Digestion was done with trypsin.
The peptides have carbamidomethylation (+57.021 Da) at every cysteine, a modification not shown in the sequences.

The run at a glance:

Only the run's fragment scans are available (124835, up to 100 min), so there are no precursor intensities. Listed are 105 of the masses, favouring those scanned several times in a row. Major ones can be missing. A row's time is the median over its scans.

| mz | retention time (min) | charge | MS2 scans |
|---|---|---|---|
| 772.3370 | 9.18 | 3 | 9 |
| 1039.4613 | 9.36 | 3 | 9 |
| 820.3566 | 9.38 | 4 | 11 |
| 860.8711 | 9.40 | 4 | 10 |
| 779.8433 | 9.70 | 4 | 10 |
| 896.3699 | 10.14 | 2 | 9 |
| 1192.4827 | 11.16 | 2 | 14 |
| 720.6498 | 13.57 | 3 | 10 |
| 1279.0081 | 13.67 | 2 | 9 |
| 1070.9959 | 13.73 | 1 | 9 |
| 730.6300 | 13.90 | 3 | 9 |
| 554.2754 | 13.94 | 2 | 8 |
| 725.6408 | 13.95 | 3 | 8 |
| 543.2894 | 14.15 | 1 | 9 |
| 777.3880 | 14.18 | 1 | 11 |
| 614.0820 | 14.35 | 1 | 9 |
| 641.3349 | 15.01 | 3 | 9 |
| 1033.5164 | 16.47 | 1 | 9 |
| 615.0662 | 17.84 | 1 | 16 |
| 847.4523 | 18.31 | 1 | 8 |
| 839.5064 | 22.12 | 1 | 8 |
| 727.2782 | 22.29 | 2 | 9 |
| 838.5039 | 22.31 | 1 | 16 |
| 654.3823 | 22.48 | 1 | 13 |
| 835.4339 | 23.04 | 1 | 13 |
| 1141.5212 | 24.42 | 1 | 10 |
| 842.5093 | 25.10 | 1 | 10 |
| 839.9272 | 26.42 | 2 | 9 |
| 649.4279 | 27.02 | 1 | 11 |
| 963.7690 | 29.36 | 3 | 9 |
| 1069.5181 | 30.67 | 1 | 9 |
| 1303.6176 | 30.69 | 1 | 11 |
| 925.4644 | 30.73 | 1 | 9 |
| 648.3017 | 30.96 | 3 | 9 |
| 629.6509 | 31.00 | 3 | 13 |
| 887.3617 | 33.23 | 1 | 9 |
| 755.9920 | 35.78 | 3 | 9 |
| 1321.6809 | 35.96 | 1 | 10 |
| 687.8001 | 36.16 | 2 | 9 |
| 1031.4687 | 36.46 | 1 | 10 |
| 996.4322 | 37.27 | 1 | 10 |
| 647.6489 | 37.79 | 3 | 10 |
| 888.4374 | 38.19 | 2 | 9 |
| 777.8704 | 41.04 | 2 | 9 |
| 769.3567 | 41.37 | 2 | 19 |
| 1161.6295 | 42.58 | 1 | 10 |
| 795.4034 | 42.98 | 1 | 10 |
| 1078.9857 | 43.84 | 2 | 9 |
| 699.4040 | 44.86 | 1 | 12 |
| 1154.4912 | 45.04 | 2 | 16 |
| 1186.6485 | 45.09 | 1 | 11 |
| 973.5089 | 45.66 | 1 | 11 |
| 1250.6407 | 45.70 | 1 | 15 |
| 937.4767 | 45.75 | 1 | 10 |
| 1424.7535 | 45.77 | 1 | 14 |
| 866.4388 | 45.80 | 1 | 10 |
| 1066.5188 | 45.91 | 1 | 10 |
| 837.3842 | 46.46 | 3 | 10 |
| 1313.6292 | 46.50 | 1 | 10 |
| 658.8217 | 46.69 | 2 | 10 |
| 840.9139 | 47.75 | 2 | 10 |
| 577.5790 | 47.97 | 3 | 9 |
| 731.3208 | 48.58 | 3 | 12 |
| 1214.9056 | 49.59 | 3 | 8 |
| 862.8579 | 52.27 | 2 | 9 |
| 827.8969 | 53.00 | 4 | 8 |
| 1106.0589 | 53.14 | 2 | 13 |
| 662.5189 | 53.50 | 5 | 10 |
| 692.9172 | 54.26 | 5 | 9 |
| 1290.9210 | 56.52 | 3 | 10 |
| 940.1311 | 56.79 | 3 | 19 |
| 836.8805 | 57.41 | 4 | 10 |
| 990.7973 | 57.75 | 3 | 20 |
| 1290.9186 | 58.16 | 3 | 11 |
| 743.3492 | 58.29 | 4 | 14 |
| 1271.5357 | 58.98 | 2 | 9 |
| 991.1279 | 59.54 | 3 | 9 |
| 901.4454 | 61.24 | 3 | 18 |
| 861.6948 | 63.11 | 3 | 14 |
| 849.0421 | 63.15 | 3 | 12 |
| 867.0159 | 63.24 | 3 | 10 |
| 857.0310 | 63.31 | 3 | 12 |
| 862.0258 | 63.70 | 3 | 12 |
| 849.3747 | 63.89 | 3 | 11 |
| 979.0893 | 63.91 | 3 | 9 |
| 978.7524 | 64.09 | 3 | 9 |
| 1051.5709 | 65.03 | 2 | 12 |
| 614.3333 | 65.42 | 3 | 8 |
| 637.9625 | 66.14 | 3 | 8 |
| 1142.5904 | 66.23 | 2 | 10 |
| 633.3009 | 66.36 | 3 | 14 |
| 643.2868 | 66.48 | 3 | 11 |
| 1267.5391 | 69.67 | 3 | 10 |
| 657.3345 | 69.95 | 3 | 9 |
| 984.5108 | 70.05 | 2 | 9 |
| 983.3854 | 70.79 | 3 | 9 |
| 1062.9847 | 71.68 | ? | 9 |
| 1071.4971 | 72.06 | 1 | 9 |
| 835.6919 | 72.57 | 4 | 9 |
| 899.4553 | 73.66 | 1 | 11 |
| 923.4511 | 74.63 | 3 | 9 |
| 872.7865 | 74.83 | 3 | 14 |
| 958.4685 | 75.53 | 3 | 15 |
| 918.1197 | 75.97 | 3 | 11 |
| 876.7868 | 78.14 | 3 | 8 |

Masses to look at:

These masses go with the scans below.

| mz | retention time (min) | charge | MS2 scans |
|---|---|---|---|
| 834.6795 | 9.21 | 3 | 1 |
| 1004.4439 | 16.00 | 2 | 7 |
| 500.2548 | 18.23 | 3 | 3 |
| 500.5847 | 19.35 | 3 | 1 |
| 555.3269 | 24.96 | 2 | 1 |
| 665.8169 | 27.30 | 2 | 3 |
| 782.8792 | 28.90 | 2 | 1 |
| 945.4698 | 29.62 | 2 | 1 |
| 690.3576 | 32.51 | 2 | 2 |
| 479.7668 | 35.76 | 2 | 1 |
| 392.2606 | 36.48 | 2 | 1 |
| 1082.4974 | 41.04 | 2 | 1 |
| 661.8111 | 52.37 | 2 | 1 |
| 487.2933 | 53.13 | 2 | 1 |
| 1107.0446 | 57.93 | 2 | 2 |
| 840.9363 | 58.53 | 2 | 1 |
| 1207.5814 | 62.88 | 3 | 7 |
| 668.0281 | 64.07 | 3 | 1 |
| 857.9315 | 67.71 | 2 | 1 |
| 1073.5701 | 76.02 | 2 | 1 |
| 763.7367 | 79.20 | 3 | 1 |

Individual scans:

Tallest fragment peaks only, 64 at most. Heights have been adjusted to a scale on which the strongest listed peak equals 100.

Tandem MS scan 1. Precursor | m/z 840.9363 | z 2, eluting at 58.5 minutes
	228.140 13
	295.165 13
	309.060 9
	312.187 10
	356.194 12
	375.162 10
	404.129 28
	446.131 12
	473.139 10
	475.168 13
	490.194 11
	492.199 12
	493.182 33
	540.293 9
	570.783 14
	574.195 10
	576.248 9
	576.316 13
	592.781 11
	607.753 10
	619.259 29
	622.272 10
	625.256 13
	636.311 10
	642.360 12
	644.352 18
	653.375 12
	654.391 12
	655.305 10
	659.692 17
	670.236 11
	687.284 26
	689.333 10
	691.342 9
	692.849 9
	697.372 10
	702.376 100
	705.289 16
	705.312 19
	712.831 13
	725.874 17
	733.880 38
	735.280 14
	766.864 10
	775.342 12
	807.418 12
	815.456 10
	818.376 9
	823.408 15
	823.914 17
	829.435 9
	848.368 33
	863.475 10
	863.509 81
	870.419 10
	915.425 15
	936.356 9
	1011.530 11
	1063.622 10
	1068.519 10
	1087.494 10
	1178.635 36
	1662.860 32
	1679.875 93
Assigned peaks: {"y4+": 540.29, "y5+": 653.38, "y7+": 863.51, "y9+": 1063.62, "y10+": 1178.64, "y12++": 733.88, "b6+": 705.29, "b7+": 818.38, "b8+": 915.43, "b6-H2O+": 687.28}
Shortlist: {"TICQDSLPLLLDHR": "99%"}

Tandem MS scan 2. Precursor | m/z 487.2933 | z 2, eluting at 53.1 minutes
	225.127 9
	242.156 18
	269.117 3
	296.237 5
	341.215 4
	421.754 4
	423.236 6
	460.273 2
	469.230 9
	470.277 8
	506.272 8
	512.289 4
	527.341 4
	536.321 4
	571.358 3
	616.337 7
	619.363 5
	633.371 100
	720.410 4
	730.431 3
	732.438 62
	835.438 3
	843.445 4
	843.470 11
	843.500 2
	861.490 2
Assigned peaks: {"y3+": 423.24, "y4+": 536.32, "y5+": 633.37, "y6+": 732.44, "b3+": 341.22, "y5-NH3+": 616.34, "y7-NH3+": 843.47, "y7-H2O++": 421.75, "b2-NH3+": 225.13}
Shortlist: {"LQVPITFR": "98%"}

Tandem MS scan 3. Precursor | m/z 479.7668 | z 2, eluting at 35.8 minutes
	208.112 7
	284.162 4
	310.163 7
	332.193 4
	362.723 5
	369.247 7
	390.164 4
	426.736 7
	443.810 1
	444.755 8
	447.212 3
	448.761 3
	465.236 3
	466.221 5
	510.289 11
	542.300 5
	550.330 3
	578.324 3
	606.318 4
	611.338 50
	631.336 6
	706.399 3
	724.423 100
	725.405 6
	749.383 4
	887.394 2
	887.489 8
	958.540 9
Assigned peaks: {"y4+": 510.29, "y5+": 611.34, "y6+": 724.42, "y7+": 887.49, "b6-H2O+": 631.34, "internal-YLTS": 465.24}
Shortlist: {"AYLTSLYK": "99%"}

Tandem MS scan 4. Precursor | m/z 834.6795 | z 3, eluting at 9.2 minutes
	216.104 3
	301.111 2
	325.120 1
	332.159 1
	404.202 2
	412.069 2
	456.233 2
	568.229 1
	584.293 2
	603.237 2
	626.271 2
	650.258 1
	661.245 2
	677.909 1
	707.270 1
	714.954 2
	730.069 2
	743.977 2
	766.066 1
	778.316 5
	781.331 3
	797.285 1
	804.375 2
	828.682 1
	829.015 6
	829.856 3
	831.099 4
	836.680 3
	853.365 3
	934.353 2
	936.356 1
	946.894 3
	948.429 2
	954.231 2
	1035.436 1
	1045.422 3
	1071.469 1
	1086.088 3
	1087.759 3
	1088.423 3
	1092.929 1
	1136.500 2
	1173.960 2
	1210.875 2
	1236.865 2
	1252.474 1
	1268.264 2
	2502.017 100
Assigned peaks: {"y4+": 456.23, "y5+": 584.29, "y7+": 804.38, "y9+": 948.43, "y17++": 853.37, "b8+": 797.29, "b9+": 934.35, "b13+": 1252.47, "b14-H2O++": 661.25, "parent-H2O+++": 828.68, "parent+": 2502.02}
Shortlist: {"SGQ(+0.98)SSYGQ(+0.98)HSSGSSQSSGYGQHGSR": "55%"}

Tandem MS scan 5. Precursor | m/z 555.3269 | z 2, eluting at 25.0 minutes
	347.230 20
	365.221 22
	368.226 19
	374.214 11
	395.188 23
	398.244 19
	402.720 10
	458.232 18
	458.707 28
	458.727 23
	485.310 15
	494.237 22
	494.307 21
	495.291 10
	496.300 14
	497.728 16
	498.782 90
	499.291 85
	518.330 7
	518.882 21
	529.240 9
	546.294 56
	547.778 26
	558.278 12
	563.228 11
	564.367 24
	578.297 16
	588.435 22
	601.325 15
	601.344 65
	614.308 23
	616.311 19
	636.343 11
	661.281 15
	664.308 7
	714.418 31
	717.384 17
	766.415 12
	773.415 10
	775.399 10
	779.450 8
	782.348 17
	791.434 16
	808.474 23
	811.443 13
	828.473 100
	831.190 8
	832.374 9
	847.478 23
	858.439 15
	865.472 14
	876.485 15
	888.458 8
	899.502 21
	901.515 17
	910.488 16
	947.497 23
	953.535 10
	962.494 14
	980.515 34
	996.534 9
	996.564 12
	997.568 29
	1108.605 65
Assigned peaks: {"y3+": 374.21, "y5+": 601.34, "y6+": 714.42, "y7+": 828.47, "y8+": 899.50, "y9+": 996.56, "y9++": 498.78, "y7-NH3+": 811.44, "internal-PANLV": 495.29}
Shortlist: {"LPANLVQAQR": "90%"}

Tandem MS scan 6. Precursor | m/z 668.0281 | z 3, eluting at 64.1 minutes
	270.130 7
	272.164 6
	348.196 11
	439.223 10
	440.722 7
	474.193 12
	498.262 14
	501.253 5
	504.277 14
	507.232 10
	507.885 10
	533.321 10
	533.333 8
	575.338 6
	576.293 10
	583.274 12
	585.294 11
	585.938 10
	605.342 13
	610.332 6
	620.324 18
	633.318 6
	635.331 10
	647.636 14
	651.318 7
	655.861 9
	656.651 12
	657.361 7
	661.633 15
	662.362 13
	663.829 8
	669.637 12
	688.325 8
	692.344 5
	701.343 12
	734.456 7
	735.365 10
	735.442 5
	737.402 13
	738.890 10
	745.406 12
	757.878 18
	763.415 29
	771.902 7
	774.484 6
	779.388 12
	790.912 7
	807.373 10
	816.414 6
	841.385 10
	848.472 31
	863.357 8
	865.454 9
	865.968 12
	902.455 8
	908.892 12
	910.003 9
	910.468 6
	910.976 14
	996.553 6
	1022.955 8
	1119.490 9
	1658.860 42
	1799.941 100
Assigned peaks: {"y5+": 533.33, "y8+": 848.47, "y11++": 620.32, "y12++": 655.86, "b6+": 605.34, "b8+": 763.42, "b10++": 504.28, "b14++": 735.37, "y14-H2O++": 738.89, "b8-H2O+": 745.41, "parent-NH3+++": 662.36}
Shortlist: {"LGHTVPSAPFFDTVSVTVK": "90%"}

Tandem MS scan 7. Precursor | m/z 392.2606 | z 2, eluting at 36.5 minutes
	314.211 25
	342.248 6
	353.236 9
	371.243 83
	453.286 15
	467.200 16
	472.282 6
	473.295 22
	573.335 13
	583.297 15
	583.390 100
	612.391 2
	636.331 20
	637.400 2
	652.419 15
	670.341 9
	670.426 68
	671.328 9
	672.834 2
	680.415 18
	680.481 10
Assigned peaks: none made
Shortlist: not identified

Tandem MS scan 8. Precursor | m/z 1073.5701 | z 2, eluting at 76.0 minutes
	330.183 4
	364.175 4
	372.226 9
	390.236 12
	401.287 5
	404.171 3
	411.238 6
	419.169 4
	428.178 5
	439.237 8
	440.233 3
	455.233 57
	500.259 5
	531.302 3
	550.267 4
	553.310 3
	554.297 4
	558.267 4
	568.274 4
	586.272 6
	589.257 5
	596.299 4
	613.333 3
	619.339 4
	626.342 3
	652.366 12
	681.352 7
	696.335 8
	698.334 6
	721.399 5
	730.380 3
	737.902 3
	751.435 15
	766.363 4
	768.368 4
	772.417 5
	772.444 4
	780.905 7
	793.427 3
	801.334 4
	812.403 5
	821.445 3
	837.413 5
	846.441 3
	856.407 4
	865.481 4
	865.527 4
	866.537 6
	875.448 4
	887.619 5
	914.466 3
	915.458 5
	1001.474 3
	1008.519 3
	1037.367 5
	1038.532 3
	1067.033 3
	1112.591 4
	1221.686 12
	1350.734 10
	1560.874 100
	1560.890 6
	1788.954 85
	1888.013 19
Assigned peaks: {"y4+": 390.24, "y6+": 652.37, "y7+": 751.44, "y11+": 1221.69, "y12+": 1350.73, "y14+": 1560.87, "y15++": 846.44, "y16+": 1788.95, "y17+": 1888.01, "b4+": 455.23, "b5+": 586.27, "y4-H2O+": 372.23, "y14-NH3++": 772.42, "a3+": 330.18, "internal-PMPI": 439.24, "internal-PMPIEQ": 696.34}
Shortlist: {"(-17.03)-QFVPMPIEQQTIVVYAATK": "99%"}

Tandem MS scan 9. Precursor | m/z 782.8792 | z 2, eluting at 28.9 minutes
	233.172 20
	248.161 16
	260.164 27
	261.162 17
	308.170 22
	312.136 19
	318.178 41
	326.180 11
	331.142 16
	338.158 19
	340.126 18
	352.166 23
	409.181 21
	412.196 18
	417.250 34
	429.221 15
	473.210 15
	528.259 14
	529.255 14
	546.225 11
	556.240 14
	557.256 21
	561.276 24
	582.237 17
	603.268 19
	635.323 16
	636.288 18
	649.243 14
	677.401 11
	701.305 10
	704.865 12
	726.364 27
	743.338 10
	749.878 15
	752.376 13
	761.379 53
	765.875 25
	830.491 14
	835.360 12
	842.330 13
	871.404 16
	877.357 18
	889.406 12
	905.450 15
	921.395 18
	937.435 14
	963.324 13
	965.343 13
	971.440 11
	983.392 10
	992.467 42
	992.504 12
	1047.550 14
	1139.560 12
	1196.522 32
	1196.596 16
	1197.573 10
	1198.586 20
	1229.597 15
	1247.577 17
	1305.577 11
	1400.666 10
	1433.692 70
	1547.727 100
Assigned peaks: {"y4+": 318.18, "y5+": 417.25, "y10+": 905.45, "y11+": 992.47, "y12+": 1139.56, "y13+": 1196.60, "b9+": 877.36, "b13+": 1247.58, "y12-H2O++": 561.28, "y15-NH3+": 1433.69, "b4-NH3+": 352.17, "b5-NH3+": 409.18, "b13-H2O+": 1229.60, "b16-NH3++": 701.31}
Shortlist: {"GGPR(+0.98)GFSCGSAIVGGGK": "40%"}

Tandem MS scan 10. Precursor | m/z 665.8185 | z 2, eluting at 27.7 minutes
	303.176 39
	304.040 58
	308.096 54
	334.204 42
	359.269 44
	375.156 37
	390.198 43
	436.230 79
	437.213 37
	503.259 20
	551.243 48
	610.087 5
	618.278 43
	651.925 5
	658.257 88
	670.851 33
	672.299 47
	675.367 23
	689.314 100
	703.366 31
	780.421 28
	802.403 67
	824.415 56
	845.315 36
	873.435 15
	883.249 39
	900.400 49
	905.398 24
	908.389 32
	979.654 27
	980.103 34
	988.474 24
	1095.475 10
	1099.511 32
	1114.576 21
Assigned peaks: {"y3+": 303.18, "y5+": 503.26, "y8+": 802.40, "y9+": 873.44, "b7+": 658.26, "b12+": 1099.51}
Shortlist: {"AADEAAEVAEAAGR": "75%", "GSPTDAEGSPGLSR": "10%"}

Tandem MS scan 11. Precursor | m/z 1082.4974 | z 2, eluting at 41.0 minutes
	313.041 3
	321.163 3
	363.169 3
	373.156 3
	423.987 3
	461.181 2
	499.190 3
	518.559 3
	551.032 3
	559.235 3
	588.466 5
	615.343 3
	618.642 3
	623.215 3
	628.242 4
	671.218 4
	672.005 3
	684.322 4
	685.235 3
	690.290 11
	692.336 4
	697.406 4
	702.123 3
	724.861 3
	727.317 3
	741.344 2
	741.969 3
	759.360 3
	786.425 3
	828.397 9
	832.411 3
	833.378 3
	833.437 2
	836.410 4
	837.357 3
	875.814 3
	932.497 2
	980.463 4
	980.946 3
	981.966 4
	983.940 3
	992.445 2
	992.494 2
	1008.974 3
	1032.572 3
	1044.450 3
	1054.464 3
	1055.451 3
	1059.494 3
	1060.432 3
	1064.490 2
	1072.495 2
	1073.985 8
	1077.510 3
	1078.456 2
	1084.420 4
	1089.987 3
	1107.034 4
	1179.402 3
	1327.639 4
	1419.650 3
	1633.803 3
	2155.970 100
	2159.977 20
Assigned peaks: {"y6+": 692.34, "y8+": 836.41, "y12+": 1327.64, "y18++": 980.46, "y19++": 1008.97, "b7+": 690.29, "b8+": 837.36, "b4-NH3+": 373.16, "parent-NH3++": 1073.99}
Shortlist: {"FGGQGN(+0.98)QFSYIQSGCQSGIK": "35%", "FGGQ(+0.98)GNQFSYIQSGCQSGIK": "25%", "FGGQGNQ(+0.98)FSYIQSGCQSGIK": "15%"}

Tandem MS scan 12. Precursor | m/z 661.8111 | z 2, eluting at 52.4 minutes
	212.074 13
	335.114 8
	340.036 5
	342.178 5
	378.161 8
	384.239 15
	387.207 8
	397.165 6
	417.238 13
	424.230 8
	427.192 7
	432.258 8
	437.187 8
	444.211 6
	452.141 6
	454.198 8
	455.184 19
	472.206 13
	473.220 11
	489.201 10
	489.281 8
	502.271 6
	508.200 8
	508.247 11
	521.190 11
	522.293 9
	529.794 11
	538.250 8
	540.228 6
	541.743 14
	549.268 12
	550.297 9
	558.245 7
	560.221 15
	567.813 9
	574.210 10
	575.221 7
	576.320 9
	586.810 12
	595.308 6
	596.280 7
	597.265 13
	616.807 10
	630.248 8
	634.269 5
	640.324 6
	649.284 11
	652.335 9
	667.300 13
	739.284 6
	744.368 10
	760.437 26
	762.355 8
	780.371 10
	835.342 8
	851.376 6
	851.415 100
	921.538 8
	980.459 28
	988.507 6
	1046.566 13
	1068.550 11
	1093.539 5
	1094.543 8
Assigned peaks: {"y4+": 538.25, "y5+": 667.30, "y6+": 780.37, "y7+": 851.42, "y8+": 980.46, "y9+": 1093.54, "b4+": 472.21, "y5-H2O+": 649.28, "y6-H2O+": 762.36, "b4-H2O+": 454.20, "b4-NH3+": 455.18, "a4+": 444.21, "internal-EDFE": 521.19}
Shortlist: {"N(+0.98)NLEALEDFEK": "50%", "NN(+0.98)LEALEDFEK": "45%"}

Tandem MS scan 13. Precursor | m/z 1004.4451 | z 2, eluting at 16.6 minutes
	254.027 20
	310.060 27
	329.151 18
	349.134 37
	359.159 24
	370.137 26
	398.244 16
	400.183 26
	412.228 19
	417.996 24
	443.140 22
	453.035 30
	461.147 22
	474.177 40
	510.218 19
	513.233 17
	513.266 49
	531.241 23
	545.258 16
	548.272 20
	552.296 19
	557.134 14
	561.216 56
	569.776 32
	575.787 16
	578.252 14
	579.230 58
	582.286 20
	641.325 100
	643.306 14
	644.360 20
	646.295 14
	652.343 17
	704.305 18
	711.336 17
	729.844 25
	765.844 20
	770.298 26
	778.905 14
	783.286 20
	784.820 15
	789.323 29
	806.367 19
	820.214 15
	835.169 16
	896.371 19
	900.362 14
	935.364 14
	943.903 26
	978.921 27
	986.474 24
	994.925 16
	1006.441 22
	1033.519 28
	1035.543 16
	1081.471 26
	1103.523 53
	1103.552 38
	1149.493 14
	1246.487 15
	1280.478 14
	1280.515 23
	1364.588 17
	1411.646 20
Assigned peaks: {"y3+": 349.13, "y5+": 579.23, "y12+": 1280.52, "b3+": 329.15, "b4+": 400.18, "b5+": 513.27, "b6+": 641.33, "y4-NH3+": 461.15, "y5-H2O+": 561.22, "b7-NH3+": 711.34, "b14-H2O+": 1411.65, "internal-TEQ": 359.16}
Shortlist: {"VDNALQSGNSQESVTEQDS": "85%"}

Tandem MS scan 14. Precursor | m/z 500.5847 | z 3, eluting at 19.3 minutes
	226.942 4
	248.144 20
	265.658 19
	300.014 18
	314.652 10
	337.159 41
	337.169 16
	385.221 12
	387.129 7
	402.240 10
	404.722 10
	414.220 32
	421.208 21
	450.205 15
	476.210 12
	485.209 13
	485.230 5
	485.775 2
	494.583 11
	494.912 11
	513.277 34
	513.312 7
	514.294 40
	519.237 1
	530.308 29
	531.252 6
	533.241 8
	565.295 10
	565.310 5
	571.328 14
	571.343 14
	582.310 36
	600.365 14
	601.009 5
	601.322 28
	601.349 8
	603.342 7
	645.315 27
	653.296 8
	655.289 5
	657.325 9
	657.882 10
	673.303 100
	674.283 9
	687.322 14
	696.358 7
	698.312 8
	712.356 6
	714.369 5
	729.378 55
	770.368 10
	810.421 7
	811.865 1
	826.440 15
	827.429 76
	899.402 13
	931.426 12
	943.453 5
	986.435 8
Assigned peaks: {"y4+": 514.29, "y5+": 601.32, "y7+": 827.43, "y7++": 414.22, "b3+": 385.22, "b4+": 513.28, "b5+": 673.30, "b5++": 337.16, "b6+": 770.37, "b7+": 899.40, "b7++": 450.21, "b8+": 986.44, "y6-H2O+": 712.36, "y8-H2O++": 485.23, "b5-H2O+": 655.29, "b8-NH3++": 485.21, "b9-H2O++": 533.24, "a5+": 645.32, "parent-H2O+++": 494.58, "parent-NH3+++": 494.91}
Shortlist: {"RLDQCPESPLQ(+0.98)R": "90%"}

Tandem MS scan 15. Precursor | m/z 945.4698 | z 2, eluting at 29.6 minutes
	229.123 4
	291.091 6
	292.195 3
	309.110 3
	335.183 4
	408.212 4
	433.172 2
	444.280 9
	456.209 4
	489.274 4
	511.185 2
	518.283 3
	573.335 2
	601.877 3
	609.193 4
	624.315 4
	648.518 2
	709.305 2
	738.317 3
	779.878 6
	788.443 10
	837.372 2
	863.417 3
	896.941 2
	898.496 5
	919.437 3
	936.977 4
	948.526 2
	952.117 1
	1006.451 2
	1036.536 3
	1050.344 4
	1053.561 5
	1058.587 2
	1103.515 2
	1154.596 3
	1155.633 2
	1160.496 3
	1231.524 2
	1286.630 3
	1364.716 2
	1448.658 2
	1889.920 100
Assigned peaks: none made
Shortlist: no confident match

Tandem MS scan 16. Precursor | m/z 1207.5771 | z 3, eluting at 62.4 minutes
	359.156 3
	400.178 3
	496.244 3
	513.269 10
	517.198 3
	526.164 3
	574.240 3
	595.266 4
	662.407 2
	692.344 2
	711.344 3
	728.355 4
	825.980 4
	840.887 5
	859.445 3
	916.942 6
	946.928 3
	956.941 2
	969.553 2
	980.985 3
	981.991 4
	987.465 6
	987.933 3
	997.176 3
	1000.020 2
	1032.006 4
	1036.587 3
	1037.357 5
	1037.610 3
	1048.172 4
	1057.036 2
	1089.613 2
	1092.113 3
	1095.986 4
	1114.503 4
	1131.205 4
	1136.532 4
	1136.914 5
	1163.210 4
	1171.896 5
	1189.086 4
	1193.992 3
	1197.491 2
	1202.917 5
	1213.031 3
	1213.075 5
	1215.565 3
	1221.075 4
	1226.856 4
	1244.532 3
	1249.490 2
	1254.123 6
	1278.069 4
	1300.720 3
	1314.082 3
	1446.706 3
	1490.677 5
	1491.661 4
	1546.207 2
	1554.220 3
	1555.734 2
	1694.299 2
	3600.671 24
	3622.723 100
Assigned peaks: none made
Shortlist: not identified

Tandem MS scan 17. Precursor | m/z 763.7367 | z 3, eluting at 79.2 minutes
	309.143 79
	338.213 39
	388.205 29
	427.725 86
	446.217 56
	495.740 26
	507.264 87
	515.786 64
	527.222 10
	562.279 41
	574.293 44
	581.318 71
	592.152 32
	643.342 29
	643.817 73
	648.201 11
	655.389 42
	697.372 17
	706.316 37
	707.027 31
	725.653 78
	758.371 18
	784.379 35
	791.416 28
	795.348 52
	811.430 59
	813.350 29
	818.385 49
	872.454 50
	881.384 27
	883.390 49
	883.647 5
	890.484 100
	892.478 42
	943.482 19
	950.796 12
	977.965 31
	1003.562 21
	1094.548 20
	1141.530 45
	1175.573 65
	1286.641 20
Assigned peaks: {"y7+": 791.42, "y8+": 890.48, "y9+": 1003.56, "b13+": 1286.64}
Shortlist: {"INALTAASEAACLIVSVDETIK": "60%"}

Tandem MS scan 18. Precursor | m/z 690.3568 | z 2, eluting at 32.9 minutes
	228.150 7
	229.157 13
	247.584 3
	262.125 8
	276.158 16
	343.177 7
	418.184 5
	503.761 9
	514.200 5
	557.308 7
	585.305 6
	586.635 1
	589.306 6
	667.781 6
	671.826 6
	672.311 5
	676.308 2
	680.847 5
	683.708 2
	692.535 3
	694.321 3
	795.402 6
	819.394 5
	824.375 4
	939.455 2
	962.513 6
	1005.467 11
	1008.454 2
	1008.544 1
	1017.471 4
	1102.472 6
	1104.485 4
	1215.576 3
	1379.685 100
Assigned peaks: {"y2+": 276.16, "y7+": 795.40, "b2+": 228.15, "b3+": 343.18, "b5+": 585.31, "b7+": 819.39, "b9+": 1005.47, "b11-H2O+": 1215.58, "a5+": 557.31, "parent+": 1379.69}
Shortlist: {"RADELSFADVEK": "90%"}

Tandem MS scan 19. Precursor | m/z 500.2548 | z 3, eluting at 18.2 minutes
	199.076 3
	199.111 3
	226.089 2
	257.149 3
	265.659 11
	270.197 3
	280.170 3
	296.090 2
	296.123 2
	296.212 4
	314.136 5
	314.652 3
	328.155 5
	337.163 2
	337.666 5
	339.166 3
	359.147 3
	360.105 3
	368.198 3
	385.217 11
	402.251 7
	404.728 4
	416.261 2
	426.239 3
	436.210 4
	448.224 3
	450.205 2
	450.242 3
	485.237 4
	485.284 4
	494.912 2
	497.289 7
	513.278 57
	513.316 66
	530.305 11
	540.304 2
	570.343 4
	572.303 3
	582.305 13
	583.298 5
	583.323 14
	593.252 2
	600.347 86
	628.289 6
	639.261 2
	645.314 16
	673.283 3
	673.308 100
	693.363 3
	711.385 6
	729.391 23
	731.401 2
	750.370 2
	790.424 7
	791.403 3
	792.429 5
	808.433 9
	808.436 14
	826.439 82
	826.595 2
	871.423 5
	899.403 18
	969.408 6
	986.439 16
Relative to scan 14, the neutral mass is about 0.99 Da lighter. The peaks in common include scan 14's b3+, b4+, b5+, b5++, b7+, b7++ and b8+. Moved by the same mass: scan 14's y4+ to 513.32, y5+ to 600.35, y7+ to 826.44.
Assigned peaks: {"y3+": 416.26, "y4+": 513.32, "y5+": 600.35, "y6+": 729.39, "y7+": 826.44, "b2+": 270.20, "b3+": 385.22, "b4+": 513.28, "b5+": 673.31, "b5++": 337.16, "b7+": 899.40, "b7++": 450.21, "b8+": 986.44, "y5-NH3+": 583.32, "y6-H2O+": 711.39, "y7-H2O+": 808.43, "b3-NH3+": 368.20, "b5-H2O++": 328.16, "b8-NH3+": 969.41, "a4+": 485.28, "a5+": 645.31, "internal-PES-H2O": 296.12, "internal-PES": 314.14}
Shortlist: {"RLDQCPESPLQR": "99%"}

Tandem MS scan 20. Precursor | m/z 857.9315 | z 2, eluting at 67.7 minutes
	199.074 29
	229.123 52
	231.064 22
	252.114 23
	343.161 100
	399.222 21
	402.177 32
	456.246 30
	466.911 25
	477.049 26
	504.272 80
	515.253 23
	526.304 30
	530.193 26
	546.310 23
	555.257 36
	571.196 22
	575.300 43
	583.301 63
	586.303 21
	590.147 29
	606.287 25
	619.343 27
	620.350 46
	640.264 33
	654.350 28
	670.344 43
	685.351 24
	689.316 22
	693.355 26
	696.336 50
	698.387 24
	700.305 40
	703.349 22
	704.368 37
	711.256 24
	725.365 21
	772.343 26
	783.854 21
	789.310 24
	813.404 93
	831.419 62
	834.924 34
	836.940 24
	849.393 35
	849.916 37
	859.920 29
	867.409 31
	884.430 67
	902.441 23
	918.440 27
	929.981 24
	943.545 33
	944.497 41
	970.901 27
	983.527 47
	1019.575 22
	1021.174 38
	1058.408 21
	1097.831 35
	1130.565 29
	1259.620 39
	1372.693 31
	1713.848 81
Assigned peaks: {"y4+": 504.27, "y5+": 575.30, "y6+": 703.35, "y7+": 831.42, "y8+": 944.50, "y10+": 1130.57, "y11+": 1259.62, "y12+": 1372.69, "b3+": 343.16, "b4+": 456.25, "b6+": 700.31, "b8+": 884.43, "b12++": 670.34, "y6-H2O+": 685.35, "y7-H2O+": 813.40, "b8-NH3+": 867.41, "b14-NH3++": 783.85}
Shortlist: {"LNDLEDALQQAKEDL": "99%"}

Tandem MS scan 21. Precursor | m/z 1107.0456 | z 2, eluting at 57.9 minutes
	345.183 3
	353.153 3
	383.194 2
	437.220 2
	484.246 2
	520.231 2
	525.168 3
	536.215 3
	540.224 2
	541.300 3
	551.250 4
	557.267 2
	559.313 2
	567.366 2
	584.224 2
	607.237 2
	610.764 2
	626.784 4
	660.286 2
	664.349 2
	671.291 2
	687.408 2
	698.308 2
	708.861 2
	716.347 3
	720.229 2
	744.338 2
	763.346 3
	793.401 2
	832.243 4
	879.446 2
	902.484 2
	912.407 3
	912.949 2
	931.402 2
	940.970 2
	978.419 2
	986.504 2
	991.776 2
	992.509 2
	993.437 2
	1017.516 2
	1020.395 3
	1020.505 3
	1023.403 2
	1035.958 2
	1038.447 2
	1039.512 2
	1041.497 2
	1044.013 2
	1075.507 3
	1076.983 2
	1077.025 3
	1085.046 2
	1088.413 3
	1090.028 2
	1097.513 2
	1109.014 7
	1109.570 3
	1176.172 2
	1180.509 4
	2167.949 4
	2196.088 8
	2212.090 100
Assigned peaks: none made
Shortlist: no reliable match

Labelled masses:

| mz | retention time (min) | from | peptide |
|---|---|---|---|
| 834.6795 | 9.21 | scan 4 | SGQ(+0.98)SSYGQ(+0.98)HSSGSSQSSGYGQHGSR (uncertain) |
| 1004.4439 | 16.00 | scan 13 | VDNALQSGNSQESVTEQDS |
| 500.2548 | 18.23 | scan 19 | RLDQCPESPLQR |
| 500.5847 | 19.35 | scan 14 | RLDQCPESPLQ(+0.98)R |
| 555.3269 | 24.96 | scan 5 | LPANLVQAQR |
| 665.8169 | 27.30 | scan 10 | AADEAAEVAEAAGR (uncertain) |
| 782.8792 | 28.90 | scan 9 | GGPR(+0.98)GFSCGSAIVGGGK (only a guess) |
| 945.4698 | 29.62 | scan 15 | no label |
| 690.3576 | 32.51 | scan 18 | RADELSFADVEK |
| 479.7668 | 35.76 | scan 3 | AYLTSLYK |
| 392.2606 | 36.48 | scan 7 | no label |
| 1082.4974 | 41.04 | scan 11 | FGGQGN(+0.98)QFSYIQSGCQSGIK (only a guess) |
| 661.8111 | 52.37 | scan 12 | N(+0.98)NLEALEDFEK (site uncertain) |
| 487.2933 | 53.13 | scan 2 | LQVPITFR |
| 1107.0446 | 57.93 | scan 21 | no label |
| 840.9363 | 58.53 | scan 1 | TICQDSLPLLLDHR |
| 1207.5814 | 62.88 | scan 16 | no label |
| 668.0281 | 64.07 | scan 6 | LGHTVPSAPFFDTVSVTVK |
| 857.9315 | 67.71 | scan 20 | LNDLEDALQQAKEDL |
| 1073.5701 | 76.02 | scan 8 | (-17.03)-QFVPMPIEQQTIVVYAATK |
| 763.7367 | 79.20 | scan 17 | INALTAASEAACLIVSVDETIK (uncertain) |